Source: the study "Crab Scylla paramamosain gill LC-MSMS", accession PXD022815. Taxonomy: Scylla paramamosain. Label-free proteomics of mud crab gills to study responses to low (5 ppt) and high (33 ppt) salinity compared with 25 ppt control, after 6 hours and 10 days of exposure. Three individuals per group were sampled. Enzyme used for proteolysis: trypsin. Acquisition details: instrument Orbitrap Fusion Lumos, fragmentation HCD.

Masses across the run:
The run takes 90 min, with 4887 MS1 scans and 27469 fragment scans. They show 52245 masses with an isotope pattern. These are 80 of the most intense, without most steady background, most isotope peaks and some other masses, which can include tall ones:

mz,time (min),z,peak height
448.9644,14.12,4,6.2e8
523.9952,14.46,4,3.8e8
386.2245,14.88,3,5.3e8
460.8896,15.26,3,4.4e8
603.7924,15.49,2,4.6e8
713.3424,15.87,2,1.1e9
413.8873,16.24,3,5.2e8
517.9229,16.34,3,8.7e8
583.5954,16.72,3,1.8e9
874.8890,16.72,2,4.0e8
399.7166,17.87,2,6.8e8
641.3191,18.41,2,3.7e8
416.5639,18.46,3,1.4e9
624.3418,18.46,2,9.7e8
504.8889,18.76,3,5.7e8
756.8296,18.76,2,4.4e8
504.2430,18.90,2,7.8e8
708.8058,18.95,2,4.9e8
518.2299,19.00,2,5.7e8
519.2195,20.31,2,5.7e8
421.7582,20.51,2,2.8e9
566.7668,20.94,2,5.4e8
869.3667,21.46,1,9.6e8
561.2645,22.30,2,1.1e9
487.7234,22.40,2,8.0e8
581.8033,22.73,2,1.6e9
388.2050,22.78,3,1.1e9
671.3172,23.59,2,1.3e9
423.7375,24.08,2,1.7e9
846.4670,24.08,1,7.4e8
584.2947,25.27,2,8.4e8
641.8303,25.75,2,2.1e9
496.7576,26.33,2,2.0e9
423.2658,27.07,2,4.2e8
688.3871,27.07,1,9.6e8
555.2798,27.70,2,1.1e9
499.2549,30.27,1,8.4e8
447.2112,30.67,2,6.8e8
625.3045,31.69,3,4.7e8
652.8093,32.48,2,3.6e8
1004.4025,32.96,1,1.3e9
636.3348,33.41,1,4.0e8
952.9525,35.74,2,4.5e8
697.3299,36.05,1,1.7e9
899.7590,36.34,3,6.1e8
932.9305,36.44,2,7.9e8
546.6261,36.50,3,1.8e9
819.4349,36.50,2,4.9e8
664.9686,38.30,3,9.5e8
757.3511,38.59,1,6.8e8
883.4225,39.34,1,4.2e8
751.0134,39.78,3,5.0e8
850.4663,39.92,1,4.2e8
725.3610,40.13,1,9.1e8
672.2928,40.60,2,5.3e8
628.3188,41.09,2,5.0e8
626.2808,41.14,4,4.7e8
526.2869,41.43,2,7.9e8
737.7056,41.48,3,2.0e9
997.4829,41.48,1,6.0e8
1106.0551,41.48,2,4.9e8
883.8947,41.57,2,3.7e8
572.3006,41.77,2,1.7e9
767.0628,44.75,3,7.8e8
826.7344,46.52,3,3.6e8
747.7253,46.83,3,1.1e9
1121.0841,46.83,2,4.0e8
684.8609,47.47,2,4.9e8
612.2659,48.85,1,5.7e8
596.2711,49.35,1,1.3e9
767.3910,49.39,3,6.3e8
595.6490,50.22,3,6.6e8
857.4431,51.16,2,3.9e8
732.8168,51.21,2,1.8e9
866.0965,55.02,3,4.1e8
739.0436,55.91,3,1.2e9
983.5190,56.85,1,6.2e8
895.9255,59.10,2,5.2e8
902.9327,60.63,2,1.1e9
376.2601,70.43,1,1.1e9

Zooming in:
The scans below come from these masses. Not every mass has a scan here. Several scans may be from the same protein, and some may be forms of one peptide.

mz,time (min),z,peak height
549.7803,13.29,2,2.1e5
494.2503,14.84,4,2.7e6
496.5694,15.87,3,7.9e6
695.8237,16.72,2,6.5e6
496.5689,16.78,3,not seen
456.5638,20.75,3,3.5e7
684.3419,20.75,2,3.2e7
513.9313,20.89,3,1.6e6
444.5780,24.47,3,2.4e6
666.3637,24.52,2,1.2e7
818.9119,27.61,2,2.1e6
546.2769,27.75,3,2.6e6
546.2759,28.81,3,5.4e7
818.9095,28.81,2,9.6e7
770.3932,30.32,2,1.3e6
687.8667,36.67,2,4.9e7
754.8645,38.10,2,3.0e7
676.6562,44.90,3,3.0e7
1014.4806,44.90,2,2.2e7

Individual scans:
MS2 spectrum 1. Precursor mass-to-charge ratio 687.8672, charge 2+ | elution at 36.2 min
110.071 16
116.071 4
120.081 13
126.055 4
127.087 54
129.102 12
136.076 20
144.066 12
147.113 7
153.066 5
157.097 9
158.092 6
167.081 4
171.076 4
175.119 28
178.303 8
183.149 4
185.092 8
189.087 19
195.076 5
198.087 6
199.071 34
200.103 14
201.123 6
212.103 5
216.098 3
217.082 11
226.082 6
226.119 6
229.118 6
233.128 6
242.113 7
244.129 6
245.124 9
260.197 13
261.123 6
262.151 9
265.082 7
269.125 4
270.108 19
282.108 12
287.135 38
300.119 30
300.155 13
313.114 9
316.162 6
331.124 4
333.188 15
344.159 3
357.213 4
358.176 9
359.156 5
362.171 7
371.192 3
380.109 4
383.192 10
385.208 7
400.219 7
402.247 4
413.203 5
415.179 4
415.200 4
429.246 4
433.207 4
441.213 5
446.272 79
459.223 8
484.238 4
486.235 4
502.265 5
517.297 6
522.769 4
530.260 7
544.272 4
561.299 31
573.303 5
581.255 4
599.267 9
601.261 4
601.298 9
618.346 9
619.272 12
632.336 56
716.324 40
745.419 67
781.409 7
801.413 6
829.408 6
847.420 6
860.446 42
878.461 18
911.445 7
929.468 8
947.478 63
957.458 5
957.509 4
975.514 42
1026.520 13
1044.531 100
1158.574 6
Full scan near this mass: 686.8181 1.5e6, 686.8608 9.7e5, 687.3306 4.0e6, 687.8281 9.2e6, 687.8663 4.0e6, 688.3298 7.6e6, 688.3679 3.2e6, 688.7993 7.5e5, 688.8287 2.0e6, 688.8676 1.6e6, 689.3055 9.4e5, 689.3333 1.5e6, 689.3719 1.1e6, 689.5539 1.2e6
Explained peaks:
147.113  y1+ +K
260.197  y2+ +L
517.297  y5+ +AAD
618.346  y6+ +T
781.409  y7+ +Y
878.461  y8+ +P
975.514  y9+ +P
287.135  b2+ +DK[Carbamyl]
400.219  b3+ +L
929.468  b8+
129.102  y1-H2O+
357.213  y3-H2O+
860.446  y8-H2O+
957.509  y9-H2O+
269.125  b2-H2O+
270.108  b2-NH3+
383.192  b3-NH3+
136.076  Imm-Y
Top hit: DK[Carbamyl]LPPYTAADLK
Chance of being right: 90%
Not ruled out: -

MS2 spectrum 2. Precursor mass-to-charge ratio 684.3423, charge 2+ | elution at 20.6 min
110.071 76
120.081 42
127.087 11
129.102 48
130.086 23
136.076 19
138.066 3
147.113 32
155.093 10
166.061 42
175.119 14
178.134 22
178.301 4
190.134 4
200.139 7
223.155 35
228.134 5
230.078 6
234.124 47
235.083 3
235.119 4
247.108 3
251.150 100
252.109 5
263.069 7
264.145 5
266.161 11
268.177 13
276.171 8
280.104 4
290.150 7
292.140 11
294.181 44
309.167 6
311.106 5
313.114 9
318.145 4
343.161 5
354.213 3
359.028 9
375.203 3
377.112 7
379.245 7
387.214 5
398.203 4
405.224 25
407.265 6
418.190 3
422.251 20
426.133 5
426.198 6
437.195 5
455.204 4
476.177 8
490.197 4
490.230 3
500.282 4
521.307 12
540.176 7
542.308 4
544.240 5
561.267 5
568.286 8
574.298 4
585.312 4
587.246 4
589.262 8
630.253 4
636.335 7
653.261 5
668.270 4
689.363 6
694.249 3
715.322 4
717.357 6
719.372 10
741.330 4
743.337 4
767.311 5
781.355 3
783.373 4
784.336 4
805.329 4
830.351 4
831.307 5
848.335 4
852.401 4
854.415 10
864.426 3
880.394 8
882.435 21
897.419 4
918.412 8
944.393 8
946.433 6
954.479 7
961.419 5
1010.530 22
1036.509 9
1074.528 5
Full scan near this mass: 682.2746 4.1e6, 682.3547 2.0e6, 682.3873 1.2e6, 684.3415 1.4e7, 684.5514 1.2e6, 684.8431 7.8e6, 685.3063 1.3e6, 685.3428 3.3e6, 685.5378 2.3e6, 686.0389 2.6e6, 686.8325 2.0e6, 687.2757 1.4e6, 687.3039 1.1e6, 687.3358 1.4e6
Explained peaks:
147.113  y1+ +K
294.181  y2+ +F
407.265  y3+ +I
521.307  y4+ +N
636.335  y5+ +D
783.373  y6+ +M[Oxidation]
946.433  y7+ +Y
251.150  b2+ +LH
422.251  b3+ +K[Carbamyl]
585.312  b4+ +Y
961.419  b7+ +M[Oxidation]DN
129.102  y1-H2O+
130.086  y1-NH3+
276.171  y2-H2O+
719.372  y6-CH4SO+
882.435  y7-CH4SO+
405.224  b3-NH3+
568.286  b4-NH3+
715.322  b5-NH3+
830.351  b6-NH3+
897.419  b7-CH4SO+
944.393  b7-NH3+
223.155  a2+
200.139  int. NI-CO
228.134  int. NI
230.078  int. DN
263.069  int. M[Oxidation]D
309.167  int. HK[Carbamyl]
311.106  int. YM[Oxidation]
343.161  int. DNI
375.203  int. NIF
377.112  int. M[Oxidation]DN
426.133  int. YM[Oxidation]D
490.197  int. M[Oxidation]DNI
490.230  int. DNIF
540.176  int. YM[Oxidation]DN
110.071  Imm-H
120.081  Imm-F
136.076  Imm-Y
Top hit: LHK[Carbamyl]YM[Oxidation]DNIFK
Chance of being right: 90%
Not ruled out: -

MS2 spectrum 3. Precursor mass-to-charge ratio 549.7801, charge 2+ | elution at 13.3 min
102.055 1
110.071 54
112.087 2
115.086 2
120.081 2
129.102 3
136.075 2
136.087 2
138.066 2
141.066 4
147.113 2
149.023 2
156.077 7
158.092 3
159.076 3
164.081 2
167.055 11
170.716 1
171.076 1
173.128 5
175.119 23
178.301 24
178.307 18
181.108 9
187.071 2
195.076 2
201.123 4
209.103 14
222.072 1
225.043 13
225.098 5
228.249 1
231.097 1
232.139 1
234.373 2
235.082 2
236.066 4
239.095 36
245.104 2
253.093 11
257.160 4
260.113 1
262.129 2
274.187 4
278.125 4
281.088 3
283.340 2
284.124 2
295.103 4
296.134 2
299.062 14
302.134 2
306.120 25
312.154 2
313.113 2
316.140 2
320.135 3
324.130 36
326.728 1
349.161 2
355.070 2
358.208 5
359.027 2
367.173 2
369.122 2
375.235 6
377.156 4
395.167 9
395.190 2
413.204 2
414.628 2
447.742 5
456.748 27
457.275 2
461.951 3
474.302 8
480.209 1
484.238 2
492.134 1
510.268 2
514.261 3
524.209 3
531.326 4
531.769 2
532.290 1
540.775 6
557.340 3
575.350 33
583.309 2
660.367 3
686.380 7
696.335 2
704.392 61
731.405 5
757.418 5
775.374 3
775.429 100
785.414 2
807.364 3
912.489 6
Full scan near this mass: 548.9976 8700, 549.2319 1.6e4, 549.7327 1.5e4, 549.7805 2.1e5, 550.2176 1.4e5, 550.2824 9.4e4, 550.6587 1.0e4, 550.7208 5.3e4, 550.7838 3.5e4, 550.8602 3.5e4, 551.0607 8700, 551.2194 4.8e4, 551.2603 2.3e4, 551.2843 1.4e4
Explained peaks:
175.119  y1+ +R
274.187  y2+ +V
375.235  y3+ +T
474.302  y4+ +V
575.350  y5+ +T
704.392  y6+ +E
775.429  y7+ +A
912.489  y8+ +H
456.748  y8++
514.261  y9++ +D
187.071  b2+ +AD
324.130  b3+ +H
395.167  b4+ +A
524.209  b5+ +E
158.092  y1-NH3+
257.160  y2-NH3+
358.208  y3-NH3+
457.275  y4-NH3+
557.340  y5-H2O+
686.380  y6-H2O+
757.418  y7-H2O+
447.742  y8-H2O++
306.120  b3-H2O+
377.156  b4-H2O+
807.364  b8-H2O+
159.076  a2+
296.134  a3+
367.173  a4+
540.775  prec-H2O++
173.128  int. TV-CO
181.108  int. HA-CO
201.123  int. TV
209.103  int. HA
225.098  int. DH-CO
231.097  int. ET
253.093  int. DH
284.124  int. AET-H2O
302.134  int. AET
102.055  Imm-E
110.071  Imm-H
112.087  Imm-R-NH3
Top hit: ADHAETVTVR
Chance of being right: 99%
Not ruled out: -

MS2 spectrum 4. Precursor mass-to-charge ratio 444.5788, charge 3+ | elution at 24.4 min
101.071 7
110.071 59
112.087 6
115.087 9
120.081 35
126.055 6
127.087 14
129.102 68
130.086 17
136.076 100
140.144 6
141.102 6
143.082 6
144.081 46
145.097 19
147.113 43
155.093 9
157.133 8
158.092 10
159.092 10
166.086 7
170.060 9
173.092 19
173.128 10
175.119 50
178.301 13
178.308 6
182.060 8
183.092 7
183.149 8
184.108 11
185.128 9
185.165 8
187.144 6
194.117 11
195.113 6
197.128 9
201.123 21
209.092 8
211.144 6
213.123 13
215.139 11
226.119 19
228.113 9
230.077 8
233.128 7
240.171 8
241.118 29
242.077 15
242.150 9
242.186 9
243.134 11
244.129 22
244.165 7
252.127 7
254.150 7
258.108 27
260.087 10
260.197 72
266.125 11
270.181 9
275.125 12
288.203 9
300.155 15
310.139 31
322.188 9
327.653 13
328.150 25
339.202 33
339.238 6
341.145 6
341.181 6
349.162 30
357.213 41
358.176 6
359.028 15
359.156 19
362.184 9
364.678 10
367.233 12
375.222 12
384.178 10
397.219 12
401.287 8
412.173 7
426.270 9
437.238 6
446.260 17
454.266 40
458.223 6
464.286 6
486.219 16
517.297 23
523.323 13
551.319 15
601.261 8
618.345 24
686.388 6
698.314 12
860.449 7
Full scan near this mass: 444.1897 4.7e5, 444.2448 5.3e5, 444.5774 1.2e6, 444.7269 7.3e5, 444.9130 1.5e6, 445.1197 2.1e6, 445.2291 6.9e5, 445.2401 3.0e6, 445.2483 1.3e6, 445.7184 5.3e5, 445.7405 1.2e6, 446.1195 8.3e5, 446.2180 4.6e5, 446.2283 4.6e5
Against scan 1, the neutral mass is about 43.01 Da lighter. Shared peaks include that scan's y1+, y2+, y5+ and y6+. Shifted by that mass: scan 1's b2+ to 244.129, b3+ to 357.213.
Explained peaks:
147.113  y1+ +K
260.197  y2+ +L
375.222  y3+ +D
446.260  y4+ +A
517.297  y5+ +A
618.345  y6+ +T
244.129  b2+ +DK
357.213  b3+ +L
454.266  b4+ +P
551.319  b5+ +P
129.102  y1-H2O+
130.086  y1-NH3+
242.186  y2-H2O+
860.449  y8-H2O+
226.119  b2-H2O+
339.202  b3-H2O+
437.238  b4-NH3+
426.270  a4+
523.323  a5+
258.108  int. AAD
300.155  int. ADL
339.238  int. KLP
358.176  int. PPY
359.156  int. TAAD
136.076  Imm-Y
Top hit: DKLPPYTAADLK
Chance of being right: 99%
Not ruled out: -

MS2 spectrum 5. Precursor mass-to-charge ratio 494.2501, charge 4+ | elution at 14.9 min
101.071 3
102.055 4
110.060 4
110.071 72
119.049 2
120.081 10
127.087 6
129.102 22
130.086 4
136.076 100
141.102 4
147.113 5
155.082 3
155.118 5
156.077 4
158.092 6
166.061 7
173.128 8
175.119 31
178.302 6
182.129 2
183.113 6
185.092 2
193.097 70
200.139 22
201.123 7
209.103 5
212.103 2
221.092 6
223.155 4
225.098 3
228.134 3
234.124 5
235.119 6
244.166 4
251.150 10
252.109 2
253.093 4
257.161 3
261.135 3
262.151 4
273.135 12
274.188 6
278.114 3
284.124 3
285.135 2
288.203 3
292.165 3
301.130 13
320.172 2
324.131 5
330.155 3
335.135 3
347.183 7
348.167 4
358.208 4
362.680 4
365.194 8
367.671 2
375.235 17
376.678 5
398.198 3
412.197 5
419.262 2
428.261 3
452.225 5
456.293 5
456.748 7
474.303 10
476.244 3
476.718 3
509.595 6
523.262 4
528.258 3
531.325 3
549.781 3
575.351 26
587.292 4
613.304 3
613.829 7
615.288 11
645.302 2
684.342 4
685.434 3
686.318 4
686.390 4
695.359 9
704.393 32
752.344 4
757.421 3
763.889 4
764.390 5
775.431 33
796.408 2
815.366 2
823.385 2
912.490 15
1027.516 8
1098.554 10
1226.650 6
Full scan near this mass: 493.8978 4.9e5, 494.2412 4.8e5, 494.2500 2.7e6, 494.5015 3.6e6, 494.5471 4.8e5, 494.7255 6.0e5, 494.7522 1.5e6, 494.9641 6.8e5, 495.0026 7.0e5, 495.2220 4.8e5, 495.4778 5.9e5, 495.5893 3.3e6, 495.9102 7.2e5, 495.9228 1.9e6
Relative to scan 3, the neutral mass is about 875.43 Da heavier. The peaks in common include that scan's y2+, y3+, y4+, y5+, y6+, y7+, y8+ and y8++.
Explained peaks:
175.119  y1+ +R
274.188  y2+ +V
375.235  y3+ +T
474.303  y4+ +V
575.351  y5+ +T
704.393  y6+ +E
775.431  y7+ +A
912.490  y8+ +H
456.748  y8++
1027.516  y9+ +D
1098.554  y10+ +A
549.781  y10++
1226.650  y11+ +K
613.829  y11++
695.359  y12++ +Y
763.889  y13++ +H
509.595  y13+++
221.092  b2+ +GY
335.135  b3+ +N
158.092  y1-NH3+
257.161  y2-NH3+
358.208  y3-NH3+
456.293  y4-H2O+
686.390  y6-H2O+
757.421  y7-H2O+
193.097  a2+
173.128  int. TV-CO
183.113  int. TV-H2O
200.139  int. KA
201.123  int. TV
209.103  int. HA
223.155  int. IH-CO
225.098  int. DH-CO
228.134  int. NI
251.150  int. IH
253.093  int. DH
273.135  int. HY-CO
278.114  int. YN
292.165  int. YK
301.130  int. HY
324.131  int. ADH
365.194  int. NIH
452.225  int. KADH
528.258  int. YNIH
102.055  Imm-E
110.071  Imm-H
136.076  Imm-Y
764.390  y13++ isotope
Top hit: GYNIHYKADHAETVTVR
Chance of being right: 99%
Not ruled out: -

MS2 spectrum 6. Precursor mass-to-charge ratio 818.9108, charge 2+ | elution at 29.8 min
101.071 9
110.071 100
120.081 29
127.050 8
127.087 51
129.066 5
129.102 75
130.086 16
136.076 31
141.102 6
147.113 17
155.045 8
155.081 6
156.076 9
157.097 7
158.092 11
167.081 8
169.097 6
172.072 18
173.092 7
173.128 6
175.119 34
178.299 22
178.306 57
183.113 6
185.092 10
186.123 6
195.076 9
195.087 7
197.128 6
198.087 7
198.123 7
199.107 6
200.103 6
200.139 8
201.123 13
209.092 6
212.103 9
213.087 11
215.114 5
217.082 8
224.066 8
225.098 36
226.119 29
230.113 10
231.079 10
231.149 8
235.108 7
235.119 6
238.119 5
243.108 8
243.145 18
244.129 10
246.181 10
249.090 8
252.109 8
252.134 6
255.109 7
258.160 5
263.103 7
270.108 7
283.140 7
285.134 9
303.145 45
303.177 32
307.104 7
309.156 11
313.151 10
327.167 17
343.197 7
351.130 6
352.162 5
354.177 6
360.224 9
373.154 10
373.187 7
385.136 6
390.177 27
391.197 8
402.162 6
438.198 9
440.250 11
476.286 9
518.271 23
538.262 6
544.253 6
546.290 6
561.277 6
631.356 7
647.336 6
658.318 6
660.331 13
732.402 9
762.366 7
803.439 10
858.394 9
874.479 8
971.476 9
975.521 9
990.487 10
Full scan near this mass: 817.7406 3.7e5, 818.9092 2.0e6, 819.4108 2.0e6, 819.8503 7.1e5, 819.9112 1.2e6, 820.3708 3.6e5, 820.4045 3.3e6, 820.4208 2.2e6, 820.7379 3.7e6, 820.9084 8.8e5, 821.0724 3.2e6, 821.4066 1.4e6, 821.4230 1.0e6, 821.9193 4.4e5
Explained peaks:
147.113  y1+ +K
246.181  y2+ +V
360.224  y3+ +N
546.290  y5+ +AD
647.336  y6+ +T
391.197  b3+ +KFD
990.487  b9+
129.102  y1-H2O+
130.086  y1-NH3+
343.197  y3-NH3+
258.160  b2-H2O+
373.187  b3-H2O+
658.318  b6-NH3+
120.081  Imm-F
Top hit: KFDLGNSLDTADNVK
Chance of being right: 90%
Not ruled out: -

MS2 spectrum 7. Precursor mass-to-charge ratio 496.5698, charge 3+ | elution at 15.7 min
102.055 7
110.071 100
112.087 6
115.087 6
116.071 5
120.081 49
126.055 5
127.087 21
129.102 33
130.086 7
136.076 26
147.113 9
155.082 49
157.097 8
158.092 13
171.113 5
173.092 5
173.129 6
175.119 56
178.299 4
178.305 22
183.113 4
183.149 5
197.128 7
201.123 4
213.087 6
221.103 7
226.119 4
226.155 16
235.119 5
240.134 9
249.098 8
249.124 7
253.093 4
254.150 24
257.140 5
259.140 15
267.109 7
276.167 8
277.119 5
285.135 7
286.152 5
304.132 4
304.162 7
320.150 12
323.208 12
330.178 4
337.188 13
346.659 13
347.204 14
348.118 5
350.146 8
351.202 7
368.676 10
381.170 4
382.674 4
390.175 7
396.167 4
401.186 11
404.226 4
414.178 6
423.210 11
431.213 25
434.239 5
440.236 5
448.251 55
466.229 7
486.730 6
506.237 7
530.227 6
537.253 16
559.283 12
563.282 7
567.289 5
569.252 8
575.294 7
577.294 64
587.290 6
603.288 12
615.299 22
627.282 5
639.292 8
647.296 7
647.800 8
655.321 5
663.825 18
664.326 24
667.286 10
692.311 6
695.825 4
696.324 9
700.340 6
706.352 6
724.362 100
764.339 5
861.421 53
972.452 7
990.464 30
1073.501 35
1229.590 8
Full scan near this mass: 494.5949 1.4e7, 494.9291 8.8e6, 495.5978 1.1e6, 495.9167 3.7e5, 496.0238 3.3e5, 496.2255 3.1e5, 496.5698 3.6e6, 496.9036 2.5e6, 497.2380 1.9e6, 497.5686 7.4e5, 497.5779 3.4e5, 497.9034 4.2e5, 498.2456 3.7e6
Explained peaks:
175.119  y1+ +R
276.167  y2+ +T
347.204  y3+ +A
448.251  y4+ +T
577.294  y5+ +E
724.362  y6+ +F
861.421  y7+ +H
431.213  y7++
990.464  y8+ +E
569.252  y9++ +M[Oxidation]
647.296  y11++ +GV
695.825  y12++ +P
351.202  b4+
627.282  b6+ +M[Oxidation]E
764.339  b7+ +H
382.674  b7++
158.092  y1-NH3+
259.140  y2-NH3+
330.178  y3-NH3+
559.283  y5-H2O+
706.352  y6-H2O+
972.452  y8-H2O+
486.730  y8-H2O++
1073.501  y9-CH4SO+
537.253  y9-CH4SO++
1229.590  y11-CH4SO+
615.299  y11-CH4SO++
663.825  y12-CH4SO++
434.239  b5-CH4SO+
563.282  b6-CH4SO+
700.340  b7-CH4SO+
323.208  a4+
127.087  int. PG-CO
129.102  int. GV-CO
155.082  int. PG
157.097  int. GV
173.092  int. TA
249.098  int. EH-H2O
249.124  int. FE-CO
254.150  int. PGV
257.140  int. HF-CO
267.109  int. EH
277.119  int. FE
285.135  int. HF
304.132  int. GVM[Oxidation]
396.167  int. EHF-H2O
401.186  int. PGVM[Oxidation]
414.178  int. EHF
530.227  int. PGVM[Oxidation]E
667.286  int. PGVM[Oxidation]EH
102.055  Imm-E
110.071  Imm-H
112.087  Imm-R-NH3
120.081  Imm-F
647.800  y11++ isotope
664.326  y12-CH4SO++ isotope
Top hit: PPGVM[Oxidation]EHFETATR
Chance of being right: 99%
Not ruled out: -

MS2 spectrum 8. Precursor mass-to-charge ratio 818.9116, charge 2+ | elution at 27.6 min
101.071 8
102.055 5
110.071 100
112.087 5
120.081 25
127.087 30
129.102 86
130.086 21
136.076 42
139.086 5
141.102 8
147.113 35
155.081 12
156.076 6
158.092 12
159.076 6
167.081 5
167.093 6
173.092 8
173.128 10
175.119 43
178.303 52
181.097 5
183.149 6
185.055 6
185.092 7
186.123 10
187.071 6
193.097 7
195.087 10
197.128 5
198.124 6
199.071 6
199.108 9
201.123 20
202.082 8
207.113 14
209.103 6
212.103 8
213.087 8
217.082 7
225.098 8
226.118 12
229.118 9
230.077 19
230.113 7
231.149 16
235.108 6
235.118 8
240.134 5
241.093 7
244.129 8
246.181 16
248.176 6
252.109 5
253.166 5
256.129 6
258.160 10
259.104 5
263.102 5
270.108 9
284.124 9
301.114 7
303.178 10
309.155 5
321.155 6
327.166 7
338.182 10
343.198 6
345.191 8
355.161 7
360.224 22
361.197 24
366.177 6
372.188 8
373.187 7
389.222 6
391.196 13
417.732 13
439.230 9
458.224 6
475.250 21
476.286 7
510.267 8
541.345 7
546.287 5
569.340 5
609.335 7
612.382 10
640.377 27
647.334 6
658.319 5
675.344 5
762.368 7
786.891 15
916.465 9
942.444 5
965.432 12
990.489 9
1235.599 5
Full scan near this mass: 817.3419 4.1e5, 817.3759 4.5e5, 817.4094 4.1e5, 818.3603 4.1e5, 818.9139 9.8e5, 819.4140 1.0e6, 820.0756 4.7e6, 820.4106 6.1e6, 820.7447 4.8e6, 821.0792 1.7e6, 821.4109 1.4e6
The same precursor as scan 6, but 2 min earlier. Shared peaks include scan 6's b3+, b9+, y1+, y2+, y3+, y5+ and y6+.
Explained peaks:
147.113  y1+ +K
246.181  y2+ +V
360.224  y3+ +N
475.250  y4+ +D
546.287  y5+ +A
647.334  y6+ +T
391.196  b3+ +KFD
675.344  b6+ +LGN
990.489  b9+ +SLD
129.102  y1-H2O+
130.086  y1-NH3+
343.198  y3-NH3+
458.224  y4-NH3+
258.160  b2-H2O+
373.187  b3-H2O+
658.319  b6-NH3+
248.176  a2+
120.081  Imm-F
Top hit: KFDLGNSLDTADNVK
Chance of being right: 99%
Not ruled out: -

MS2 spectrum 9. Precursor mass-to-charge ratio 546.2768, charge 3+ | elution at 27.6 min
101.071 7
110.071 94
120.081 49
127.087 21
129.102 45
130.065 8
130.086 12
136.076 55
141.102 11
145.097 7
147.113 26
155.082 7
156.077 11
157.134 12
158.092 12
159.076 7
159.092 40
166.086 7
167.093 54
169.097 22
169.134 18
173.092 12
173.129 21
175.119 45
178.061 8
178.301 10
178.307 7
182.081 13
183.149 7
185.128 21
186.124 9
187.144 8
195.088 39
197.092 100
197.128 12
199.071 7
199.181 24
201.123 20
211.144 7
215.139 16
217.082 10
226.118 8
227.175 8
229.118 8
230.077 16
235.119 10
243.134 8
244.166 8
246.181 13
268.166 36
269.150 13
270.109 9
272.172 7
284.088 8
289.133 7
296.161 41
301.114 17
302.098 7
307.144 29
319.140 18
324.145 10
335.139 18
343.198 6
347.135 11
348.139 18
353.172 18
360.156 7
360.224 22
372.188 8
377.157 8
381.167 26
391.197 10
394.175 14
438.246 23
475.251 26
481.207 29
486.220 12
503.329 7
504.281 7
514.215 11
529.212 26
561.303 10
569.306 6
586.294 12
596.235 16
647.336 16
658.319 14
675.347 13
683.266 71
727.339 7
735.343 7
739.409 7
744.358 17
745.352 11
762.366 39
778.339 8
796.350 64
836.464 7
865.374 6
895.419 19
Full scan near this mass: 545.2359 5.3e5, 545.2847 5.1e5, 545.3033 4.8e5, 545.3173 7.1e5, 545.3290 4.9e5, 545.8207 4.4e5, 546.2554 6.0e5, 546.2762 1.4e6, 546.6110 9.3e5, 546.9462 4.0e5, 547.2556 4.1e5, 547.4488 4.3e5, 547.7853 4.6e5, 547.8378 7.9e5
The same neutral mass as scan 8, in a different charge state and at about the same time. Recurring here: scan 8's b3+, b6+, y1+, y2+, y3+, y4+ and y6+.
Explained peaks:
147.113  y1+ +K
246.181  y2+ +V
360.224  y3+ +N
475.251  y4+ +D
647.336  y6+ +TA
391.197  b3+ +KFD
504.281  b4+ +L
561.303  b5+ +G
675.347  b6+ +N
129.102  y1-H2O+
130.086  y1-NH3+
343.198  y3-NH3+
658.319  b6-NH3+
745.352  b7-NH3+
120.081  Imm-F
Top hit: KFDLGNSLDTADNVK
Chance of being right: 99%
Not ruled out: -

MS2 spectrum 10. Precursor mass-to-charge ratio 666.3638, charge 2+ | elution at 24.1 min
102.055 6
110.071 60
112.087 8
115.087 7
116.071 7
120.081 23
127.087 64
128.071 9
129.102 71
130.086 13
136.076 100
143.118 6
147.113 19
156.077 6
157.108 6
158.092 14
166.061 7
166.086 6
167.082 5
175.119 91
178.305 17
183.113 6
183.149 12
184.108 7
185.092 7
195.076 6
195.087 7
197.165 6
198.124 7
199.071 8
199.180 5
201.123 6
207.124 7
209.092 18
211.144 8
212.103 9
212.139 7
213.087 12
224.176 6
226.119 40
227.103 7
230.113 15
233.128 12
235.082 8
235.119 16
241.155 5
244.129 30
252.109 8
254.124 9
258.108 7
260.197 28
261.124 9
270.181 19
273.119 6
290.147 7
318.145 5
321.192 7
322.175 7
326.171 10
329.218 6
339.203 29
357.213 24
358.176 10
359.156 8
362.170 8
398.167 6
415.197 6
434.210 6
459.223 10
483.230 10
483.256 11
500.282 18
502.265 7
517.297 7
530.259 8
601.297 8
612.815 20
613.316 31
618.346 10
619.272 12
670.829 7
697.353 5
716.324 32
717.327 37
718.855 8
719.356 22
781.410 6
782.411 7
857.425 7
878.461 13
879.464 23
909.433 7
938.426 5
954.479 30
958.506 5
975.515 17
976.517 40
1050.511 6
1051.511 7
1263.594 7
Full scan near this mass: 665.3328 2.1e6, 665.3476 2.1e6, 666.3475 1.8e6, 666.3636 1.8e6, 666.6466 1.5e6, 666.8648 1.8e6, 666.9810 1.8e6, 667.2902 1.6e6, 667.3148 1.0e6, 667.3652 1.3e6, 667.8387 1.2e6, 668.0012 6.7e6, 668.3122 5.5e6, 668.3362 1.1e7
Same neutral mass as scan 4, in a different charge state and at about the same time. Recurring here: scan 4's b2+, b3+, y1+, y2+, y5+ and y6+.
Explained peaks:
147.113  y1+ +K
260.197  y2+ +L
517.297  y5+ +AAD
618.346  y6+ +T
781.410  y7+ +Y
878.461  y8+ +P
975.515  y9+ +P
244.129  b2+ +DK
357.213  b3+ +L
129.102  y1-H2O+
130.086  y1-NH3+
226.119  b2-H2O+
227.103  b2-NH3+
339.203  b3-H2O+
697.353  b6-NH3+
329.218  a3+
258.108  int. AAD
358.176  int. PPY
359.156  int. TAAD
362.170  int. PYT
459.223  int. PPYT
530.259  int. PPYTA
601.297  int. PPYTAA
619.272  int. PYTAAD
136.076  Imm-Y
Top hit: DKLPPYTAADLK
Chance of being right: 99%
Not ruled out: -

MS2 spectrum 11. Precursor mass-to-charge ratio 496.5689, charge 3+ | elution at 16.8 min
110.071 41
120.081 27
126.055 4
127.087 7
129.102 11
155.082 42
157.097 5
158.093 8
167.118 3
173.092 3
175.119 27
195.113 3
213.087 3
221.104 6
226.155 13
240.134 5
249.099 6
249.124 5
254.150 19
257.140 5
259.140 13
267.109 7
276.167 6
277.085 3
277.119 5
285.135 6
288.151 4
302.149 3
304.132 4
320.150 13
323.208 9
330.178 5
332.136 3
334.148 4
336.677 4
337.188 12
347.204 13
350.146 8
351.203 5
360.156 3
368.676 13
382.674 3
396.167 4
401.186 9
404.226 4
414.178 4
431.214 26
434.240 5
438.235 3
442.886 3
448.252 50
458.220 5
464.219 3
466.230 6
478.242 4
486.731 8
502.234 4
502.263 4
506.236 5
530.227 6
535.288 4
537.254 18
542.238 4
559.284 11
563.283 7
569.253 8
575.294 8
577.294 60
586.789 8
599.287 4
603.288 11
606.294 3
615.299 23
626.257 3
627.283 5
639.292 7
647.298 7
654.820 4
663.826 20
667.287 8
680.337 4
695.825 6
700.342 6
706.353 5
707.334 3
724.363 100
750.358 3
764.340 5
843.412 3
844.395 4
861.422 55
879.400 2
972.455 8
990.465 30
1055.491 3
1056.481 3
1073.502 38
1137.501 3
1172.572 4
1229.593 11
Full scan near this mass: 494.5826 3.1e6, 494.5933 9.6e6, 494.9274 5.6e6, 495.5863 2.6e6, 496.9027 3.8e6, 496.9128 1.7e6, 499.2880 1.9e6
Same precursor as scan 7. The peaks in common include that scan's y5+, y6+, y7+, y7++, y8+, y9++, y11++ and y12++.
Explained peaks:
175.119  y1+ +R
276.167  y2+ +T
347.204  y3+ +A
448.252  y4+ +T
577.294  y5+ +E
724.363  y6+ +F
861.422  y7+ +H
431.214  y7++
990.465  y8+ +E
1137.501  y9+ +M[Oxidation]
569.253  y9++
647.298  y11++ +GV
695.825  y12++ +P
464.219  y12+++
195.113  b2+ +PP
351.203  b4+ +GV
627.283  b6+ +M[Oxidation]E
764.340  b7+ +H
382.674  b7++
158.093  y1-NH3+
259.140  y2-NH3+
330.178  y3-NH3+
559.284  y5-H2O+
706.353  y6-H2O+
707.334  y6-NH3+
843.412  y7-H2O+
844.395  y7-NH3+
972.455  y8-H2O+
486.731  y8-H2O++
1073.502  y9-CH4SO+
537.254  y9-CH4SO++
1172.572  y10-CH4SO+
1229.593  y11-CH4SO+
615.299  y11-CH4SO++
663.826  y12-CH4SO++
434.240  b5-CH4SO+
563.283  b6-CH4SO+
700.342  b7-CH4SO+
167.118  a2+
323.208  a4+
599.287  a6+
127.087  int. PG-CO
129.102  int. GV-CO
155.082  int. PG
157.097  int. GV
173.092  int. TA
249.099  int. EH-H2O
249.124  int. FE-CO
254.150  int. PGV
257.140  int. HF-CO
267.109  int. EH
277.085  int. M[Oxidation]E
277.119  int. FE
285.135  int. HF
304.132  int. GVM[Oxidation]
396.167  int. EHF-H2O
401.186  int. PGVM[Oxidation]
414.178  int. EHF
530.227  int. PGVM[Oxidation]E
667.287  int. PGVM[Oxidation]EH
110.071  Imm-H
120.081  Imm-F
Top hit: PPGVM[Oxidation]EHFETATR
Chance of being right: 99%
Not ruled out: -

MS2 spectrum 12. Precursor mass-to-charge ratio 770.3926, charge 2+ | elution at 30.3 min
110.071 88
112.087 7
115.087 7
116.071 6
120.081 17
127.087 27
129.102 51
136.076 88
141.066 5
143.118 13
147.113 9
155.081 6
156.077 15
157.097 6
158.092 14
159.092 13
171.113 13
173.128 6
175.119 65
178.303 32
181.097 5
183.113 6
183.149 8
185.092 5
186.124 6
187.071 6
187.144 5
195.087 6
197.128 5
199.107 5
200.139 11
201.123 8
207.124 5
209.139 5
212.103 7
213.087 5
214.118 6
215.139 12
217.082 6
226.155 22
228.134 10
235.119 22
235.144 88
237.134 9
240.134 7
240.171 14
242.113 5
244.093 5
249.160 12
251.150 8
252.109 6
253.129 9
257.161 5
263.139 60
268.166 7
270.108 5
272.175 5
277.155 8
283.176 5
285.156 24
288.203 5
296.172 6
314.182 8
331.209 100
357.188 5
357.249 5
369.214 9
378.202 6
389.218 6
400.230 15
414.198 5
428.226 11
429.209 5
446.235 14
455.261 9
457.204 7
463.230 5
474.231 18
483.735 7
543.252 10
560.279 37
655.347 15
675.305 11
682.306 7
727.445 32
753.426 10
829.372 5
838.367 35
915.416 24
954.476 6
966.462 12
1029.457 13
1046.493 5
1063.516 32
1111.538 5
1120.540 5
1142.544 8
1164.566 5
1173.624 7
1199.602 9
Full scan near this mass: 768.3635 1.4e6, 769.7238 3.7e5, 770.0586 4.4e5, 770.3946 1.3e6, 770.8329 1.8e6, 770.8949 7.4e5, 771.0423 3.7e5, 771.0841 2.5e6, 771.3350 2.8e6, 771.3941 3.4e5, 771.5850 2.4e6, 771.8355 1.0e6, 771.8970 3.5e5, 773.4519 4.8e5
Explained peaks:
175.119  y1+ +R
331.209  y3+ +GV
446.235  y4+ +N[Deamidated]
560.279  y5+ +N
675.305  y6+ +D
838.367  y7+ +Y
966.462  y8+ +K
483.735  y8++
1063.516  y9+ +P
1164.566  y10+ +T
263.139  b2+ +VY
158.092  y1-NH3+
257.161  y2-NH3+
314.182  y3-NH3+
428.226  y4-H2O+
429.209  y4-NH3+
543.252  y5-NH3+
1046.493  y9-NH3+
235.144  a2+
129.102  int. GV-CO
157.097  int. GV
171.113  int. TP-CO
181.097  int. TP-H2O
187.144  int. LT-CO
197.128  int. LT-H2O
199.107  int. TP
215.139  int. LT
226.155  int. PK
249.160  int. YL-CO
277.155  int. YL
378.202  int. YLT
389.218  int. PKY
112.087  Imm-R-NH3
136.076  Imm-Y
Top hit: VYLTPKYDNN[Deamidated]GVR
Chance of being right: 99%
Not ruled out: -

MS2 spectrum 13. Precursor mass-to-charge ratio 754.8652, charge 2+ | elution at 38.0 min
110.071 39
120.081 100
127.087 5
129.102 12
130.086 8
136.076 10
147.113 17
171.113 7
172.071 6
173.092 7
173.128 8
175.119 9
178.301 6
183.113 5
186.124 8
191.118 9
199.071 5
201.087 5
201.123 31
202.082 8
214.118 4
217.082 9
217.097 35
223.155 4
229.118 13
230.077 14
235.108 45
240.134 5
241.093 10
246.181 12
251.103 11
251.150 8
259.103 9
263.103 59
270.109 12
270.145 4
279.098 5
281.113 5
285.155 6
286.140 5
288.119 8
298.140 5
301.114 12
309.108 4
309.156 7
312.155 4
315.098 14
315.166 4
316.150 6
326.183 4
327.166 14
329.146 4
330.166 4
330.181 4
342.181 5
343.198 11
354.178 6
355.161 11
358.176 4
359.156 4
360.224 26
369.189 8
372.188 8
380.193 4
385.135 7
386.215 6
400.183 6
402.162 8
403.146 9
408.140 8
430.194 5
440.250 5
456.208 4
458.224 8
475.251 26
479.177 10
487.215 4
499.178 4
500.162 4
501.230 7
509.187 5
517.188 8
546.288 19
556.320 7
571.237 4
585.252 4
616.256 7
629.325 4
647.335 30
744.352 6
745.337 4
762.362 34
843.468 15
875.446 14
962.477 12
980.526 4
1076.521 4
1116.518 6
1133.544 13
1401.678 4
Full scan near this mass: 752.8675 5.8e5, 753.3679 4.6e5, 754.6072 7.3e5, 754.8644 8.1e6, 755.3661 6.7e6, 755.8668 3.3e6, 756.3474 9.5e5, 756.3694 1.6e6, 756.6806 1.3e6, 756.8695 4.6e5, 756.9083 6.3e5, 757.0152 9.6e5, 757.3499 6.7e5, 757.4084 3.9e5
Compared with scan 6, this peptide measures about 128.09 Da lighter. Recurring here: that scan's y1+, y2+, y3+, y5+ and y6+. Shifted by that mass: that scan's b3+ to 263.103 (b2+ here).
Explained peaks:
147.113  y1+ +K
246.181  y2+ +V
360.224  y3+ +N
475.251  y4+ +D
546.288  y5+ +A
647.335  y6+ +T
762.362  y7+ +D
875.446  y8+ +L
962.477  y9+ +S
1076.521  y10+ +N
1133.544  y11+ +G
263.103  b2+ +FD
129.102  y1-H2O+
130.086  y1-NH3+
343.198  y3-NH3+
458.224  y4-NH3+
629.325  y6-H2O+
744.352  y7-H2O+
745.337  y7-NH3+
1116.518  y11-NH3+
358.176  b3-H2O+
235.108  a2+
171.113  int. LG
172.071  int. GN
173.092  int. TA
173.128  int. SL-CO
183.113  int. SL-H2O
186.124  int. NV-CO
199.071  int. DT-H2O
201.123  int. SL
202.082  int. NS
214.118  int. NV
217.082  int. DT
229.118  int. DL
230.077  int. DN
241.093  int. GNS-H2O
259.103  int. GNS
270.109  int. DTA-H2O
285.155  int. LGN
286.140  int. DLG
288.119  int. DTA
298.140  int. SLD-H2O
301.114  int. ADN
312.155  int. LDT-H2O
315.166  int. NSL
316.150  int. SLD
329.146  int. DNV
330.166  int. LDT
372.188  int. LGNS
400.183  int. DLGN
402.162  int. TADN
403.146  int. DTAD
430.194  int. NSLD
120.081  Imm-F
Top hit: FDLGNSLDTADNVK
Chance of being right: 99%
Not ruled out: -

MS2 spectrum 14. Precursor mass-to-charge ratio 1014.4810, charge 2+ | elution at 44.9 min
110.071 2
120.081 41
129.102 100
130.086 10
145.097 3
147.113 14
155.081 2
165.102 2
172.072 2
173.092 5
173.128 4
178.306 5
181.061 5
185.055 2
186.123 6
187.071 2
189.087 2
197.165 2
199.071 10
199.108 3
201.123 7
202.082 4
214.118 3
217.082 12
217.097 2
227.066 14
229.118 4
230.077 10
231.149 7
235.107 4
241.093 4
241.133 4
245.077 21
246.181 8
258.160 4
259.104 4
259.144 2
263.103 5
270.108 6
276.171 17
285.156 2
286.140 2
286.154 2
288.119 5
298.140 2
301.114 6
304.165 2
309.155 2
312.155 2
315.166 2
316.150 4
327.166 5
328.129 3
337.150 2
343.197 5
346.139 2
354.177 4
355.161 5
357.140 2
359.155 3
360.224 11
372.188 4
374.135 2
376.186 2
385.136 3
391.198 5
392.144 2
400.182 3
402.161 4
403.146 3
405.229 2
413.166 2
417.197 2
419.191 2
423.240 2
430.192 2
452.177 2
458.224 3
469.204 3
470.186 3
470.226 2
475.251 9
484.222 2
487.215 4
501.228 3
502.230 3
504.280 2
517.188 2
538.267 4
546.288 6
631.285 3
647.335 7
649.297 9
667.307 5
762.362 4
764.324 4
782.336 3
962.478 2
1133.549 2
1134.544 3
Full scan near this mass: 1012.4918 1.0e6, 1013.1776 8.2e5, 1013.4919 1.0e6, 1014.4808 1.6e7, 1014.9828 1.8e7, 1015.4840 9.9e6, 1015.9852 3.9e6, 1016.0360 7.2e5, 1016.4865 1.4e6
Against scan 8, this peptide measures about 391.14 Da heavier. Recurring here: scan 8's y1+, y2+, y3+, y4+, y5+ and y6+. Moved by the same mass: scan 8's b3+ to 782.336 (b6+ here).
Explained peaks:
147.113  y1+ +K
246.181  y2+ +V
360.224  y3+ +N
475.251  y4+ +D
546.288  y5+ +A
647.335  y6+ +T
762.362  y7+ +D
962.478  y9+ +SL
1133.549  y11+ +GN
245.077  b2+ +ED
392.144  b3+ +F
667.307  b5+ +KF
782.336  b6+ +D
129.102  y1-H2O+
130.086  y1-NH3+
343.197  y3-NH3+
458.224  y4-NH3+
227.066  b2-H2O+
374.135  b3-H2O+
502.230  b4-H2O+
649.297  b5-H2O+
764.324  b6-H2O+
217.082  a2+
241.093  int. GNS-H2O
259.104  int. GNS
270.108  int. DTA-H2O
285.156  int. LGN
286.140  int. DLG
288.119  int. DTA
298.140  int. SLD-H2O
301.114  int. ADN
315.166  int. NSL
316.150  int. SLD
372.188  int. LGNS
376.186  int. FDL
391.198  int. DFK
400.182  int. DLGN
402.161  int. TADN
403.146  int. DTAD
417.197  int. SLDT
423.240  int. FKF
430.192  int. NSLD
504.280  int. KFDL
538.267  int. DFKF
120.081  Imm-F
1134.544  y11+ isotope
Top hit: EDFKFDLGNSLDTADNVK
Chance of being right: 99%
Not ruled out: -

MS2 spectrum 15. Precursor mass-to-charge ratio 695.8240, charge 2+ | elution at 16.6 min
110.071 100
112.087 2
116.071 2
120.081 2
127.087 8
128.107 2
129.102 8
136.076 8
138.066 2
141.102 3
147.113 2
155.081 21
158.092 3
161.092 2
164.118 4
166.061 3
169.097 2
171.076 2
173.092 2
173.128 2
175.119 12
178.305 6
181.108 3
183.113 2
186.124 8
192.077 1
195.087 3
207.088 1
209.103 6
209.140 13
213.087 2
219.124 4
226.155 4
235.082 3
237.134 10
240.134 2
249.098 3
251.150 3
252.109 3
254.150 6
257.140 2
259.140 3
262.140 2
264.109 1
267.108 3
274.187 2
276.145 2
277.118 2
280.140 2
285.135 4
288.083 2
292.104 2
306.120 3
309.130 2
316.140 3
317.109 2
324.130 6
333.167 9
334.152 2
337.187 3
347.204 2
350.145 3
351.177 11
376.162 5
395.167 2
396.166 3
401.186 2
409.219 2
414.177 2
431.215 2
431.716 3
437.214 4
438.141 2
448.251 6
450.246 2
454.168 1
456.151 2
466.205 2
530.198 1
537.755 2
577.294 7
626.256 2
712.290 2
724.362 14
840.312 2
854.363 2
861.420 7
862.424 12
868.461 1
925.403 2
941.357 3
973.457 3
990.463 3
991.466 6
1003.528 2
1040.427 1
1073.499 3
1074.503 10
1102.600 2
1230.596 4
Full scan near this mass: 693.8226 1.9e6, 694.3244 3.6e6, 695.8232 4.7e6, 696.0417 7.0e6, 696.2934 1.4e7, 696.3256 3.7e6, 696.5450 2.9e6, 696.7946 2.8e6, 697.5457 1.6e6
Compared with scan 11, this peptide measures about 97.05 Da lighter. The peaks in common include that scan's y1+, y3+, y4+, y5+, y6+, y7+, y7++ and y8+. Moved by the same mass: that scan's b4+ to 254.150 (b3+ here).
Explained peaks:
175.119  y1+ +R
347.204  y3+ +AT
448.251  y4+ +T
577.294  y5+ +E
724.362  y6+ +F
861.420  y7+ +H
431.215  y7++
990.463  y8+ +E
155.081  b2+ +PG
254.150  b3+ +V
401.186  b4+ +M[Oxidation]
158.092  y1-NH3+
259.140  y2-NH3+
1073.499  y9-CH4SO+
337.187  b4-CH4SO+
127.087  a2+
226.155  a3+
173.092  int. TA
249.098  int. EH-H2O
257.140  int. HF-CO
267.108  int. EH
277.118  int. FE
285.135  int. HF
396.166  int. EHF-H2O
414.177  int. EHF
110.071  Imm-H
112.087  Imm-R-NH3
120.081  Imm-F
Top hit: PGVM[Oxidation]EHFETATR
Chance of being right: 99%
Not ruled out: -

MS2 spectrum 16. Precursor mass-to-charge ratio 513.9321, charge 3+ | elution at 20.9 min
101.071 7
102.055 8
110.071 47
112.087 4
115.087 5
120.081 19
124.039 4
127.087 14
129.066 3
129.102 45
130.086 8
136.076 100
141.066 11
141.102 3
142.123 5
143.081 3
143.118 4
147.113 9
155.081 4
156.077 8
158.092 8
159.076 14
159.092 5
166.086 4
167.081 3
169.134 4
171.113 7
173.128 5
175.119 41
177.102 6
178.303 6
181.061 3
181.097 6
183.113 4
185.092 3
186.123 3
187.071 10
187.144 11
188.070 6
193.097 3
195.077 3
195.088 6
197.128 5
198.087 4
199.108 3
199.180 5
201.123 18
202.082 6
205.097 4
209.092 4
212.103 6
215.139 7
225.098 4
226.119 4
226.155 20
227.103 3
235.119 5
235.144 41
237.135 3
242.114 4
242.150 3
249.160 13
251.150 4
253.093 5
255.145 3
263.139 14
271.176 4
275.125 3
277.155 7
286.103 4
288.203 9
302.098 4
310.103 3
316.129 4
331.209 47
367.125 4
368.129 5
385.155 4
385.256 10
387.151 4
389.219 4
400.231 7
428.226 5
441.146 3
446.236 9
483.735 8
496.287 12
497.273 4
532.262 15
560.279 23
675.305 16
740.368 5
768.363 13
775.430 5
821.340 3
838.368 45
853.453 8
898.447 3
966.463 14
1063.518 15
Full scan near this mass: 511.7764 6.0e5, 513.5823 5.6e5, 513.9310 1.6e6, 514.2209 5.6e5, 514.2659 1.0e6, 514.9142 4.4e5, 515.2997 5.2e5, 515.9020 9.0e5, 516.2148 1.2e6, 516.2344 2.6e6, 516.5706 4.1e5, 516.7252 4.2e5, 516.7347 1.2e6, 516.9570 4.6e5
The same neutral mass as scan 12, in a different charge state, but 9 min earlier. Shared peaks include that scan's y3+, y4+, y5+, y6+, y7+, y8+, y8++ and y9+.
Explained peaks:
175.119  y1+ +R
331.209  y3+ +GV
446.236  y4+ +N[Deamidated]
560.279  y5+ +N
675.305  y6+ +D
838.368  y7+ +Y
966.463  y8+ +K
483.735  y8++
1063.518  y9+ +P
532.262  y9++
263.139  b2+ +VY
158.092  y1-NH3+
428.226  y4-H2O+
821.340  y7-NH3+
235.144  a2+
171.113  int. TP-CO
181.097  int. TP-H2O
187.144  int. LT-CO
197.128  int. LT-H2O
199.108  int. TP
215.139  int. LT
226.155  int. PK
249.160  int. YL-CO
277.155  int. YL
389.219  int. PKY
112.087  Imm-R-NH3
136.076  Imm-Y
Top hit: VYLTPKYDNN[Deamidated]GVR
Chance of being right: 98%
Not ruled out: -

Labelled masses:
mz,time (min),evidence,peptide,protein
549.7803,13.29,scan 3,ADHAETVTVR,Tyrosinase copper-binding domain-containing protein (A0AAW0UDF1)
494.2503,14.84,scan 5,GYNIHYKADHAETVTVR,Tyrosinase copper-binding domain-containing protein (A0AAW0UDF1)
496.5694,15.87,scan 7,PPGVM[Oxidation]EHFETATR,Tyrosinase copper-binding domain-containing protein (A0AAW0UDF1)
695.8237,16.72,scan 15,PGVM[Oxidation]EHFETATR,Tyrosinase copper-binding domain-containing protein (A0AAW0UDF1)
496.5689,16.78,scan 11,PPGVM[Oxidation]EHFETATR,Tyrosinase copper-binding domain-containing protein (A0AAW0UDF1)
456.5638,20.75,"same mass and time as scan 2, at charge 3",LHK[Carbamyl]YM[Oxidation]DNIFK,Tyrosinase copper-binding domain-containing protein (A0AAW0UDF1)
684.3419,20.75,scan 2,LHK[Carbamyl]YM[Oxidation]DNIFK,Tyrosinase copper-binding domain-containing protein (A0AAW0UDF1)
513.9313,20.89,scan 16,VYLTPKYDNN[Deamidated]GVR,Tyrosinase copper-binding domain-containing protein (A0AAW0UDF1)
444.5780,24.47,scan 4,DKLPPYTAADLK,Tyrosinase copper-binding domain-containing protein (A0AAW0UDF1)
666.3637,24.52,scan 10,DKLPPYTAADLK,Tyrosinase copper-binding domain-containing protein (A0AAW0UDF1)
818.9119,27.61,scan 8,KFDLGNSLDTADNVK,Tyrosinase copper-binding domain-containing protein (A0AAW0UDF1)
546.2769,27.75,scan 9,KFDLGNSLDTADNVK,Tyrosinase copper-binding domain-containing protein (A0AAW0UDF1)
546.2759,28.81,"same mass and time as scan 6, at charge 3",KFDLGNSLDTADNVK,Tyrosinase copper-binding domain-containing protein (A0AAW0UDF1)
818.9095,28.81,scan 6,KFDLGNSLDTADNVK,Tyrosinase copper-binding domain-containing protein (A0AAW0UDF1)
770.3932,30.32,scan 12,VYLTPKYDNN[Deamidated]GVR,Tyrosinase copper-binding domain-containing protein (A0AAW0UDF1)
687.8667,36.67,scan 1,DK[Carbamyl]LPPYTAADLK,Tyrosinase copper-binding domain-containing protein (A0AAW0UDF1)
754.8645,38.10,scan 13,FDLGNSLDTADNVK,Tyrosinase copper-binding domain-containing protein (A0AAW0UDF1)
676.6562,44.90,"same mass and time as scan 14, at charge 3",EDFKFDLGNSLDTADNVK,Tyrosinase copper-binding domain-containing protein (A0AAW0UDF1)
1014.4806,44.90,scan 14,EDFKFDLGNSLDTADNVK,Tyrosinase copper-binding domain-containing protein (A0AAW0UDF1)

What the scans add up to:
- Scans 1, 2, 3, 4, 5, 6, 7, 8, 9, 10, 11, 12, 13, 14, 15 and 16: 10 peptides of Tyrosinase copper-binding domain-containing protein (O3P69_004988, A0AAW0UDF1). These scans cover residues 377-389, 396-405, 409-420, 439-456 and 473-502 of its 834 residues.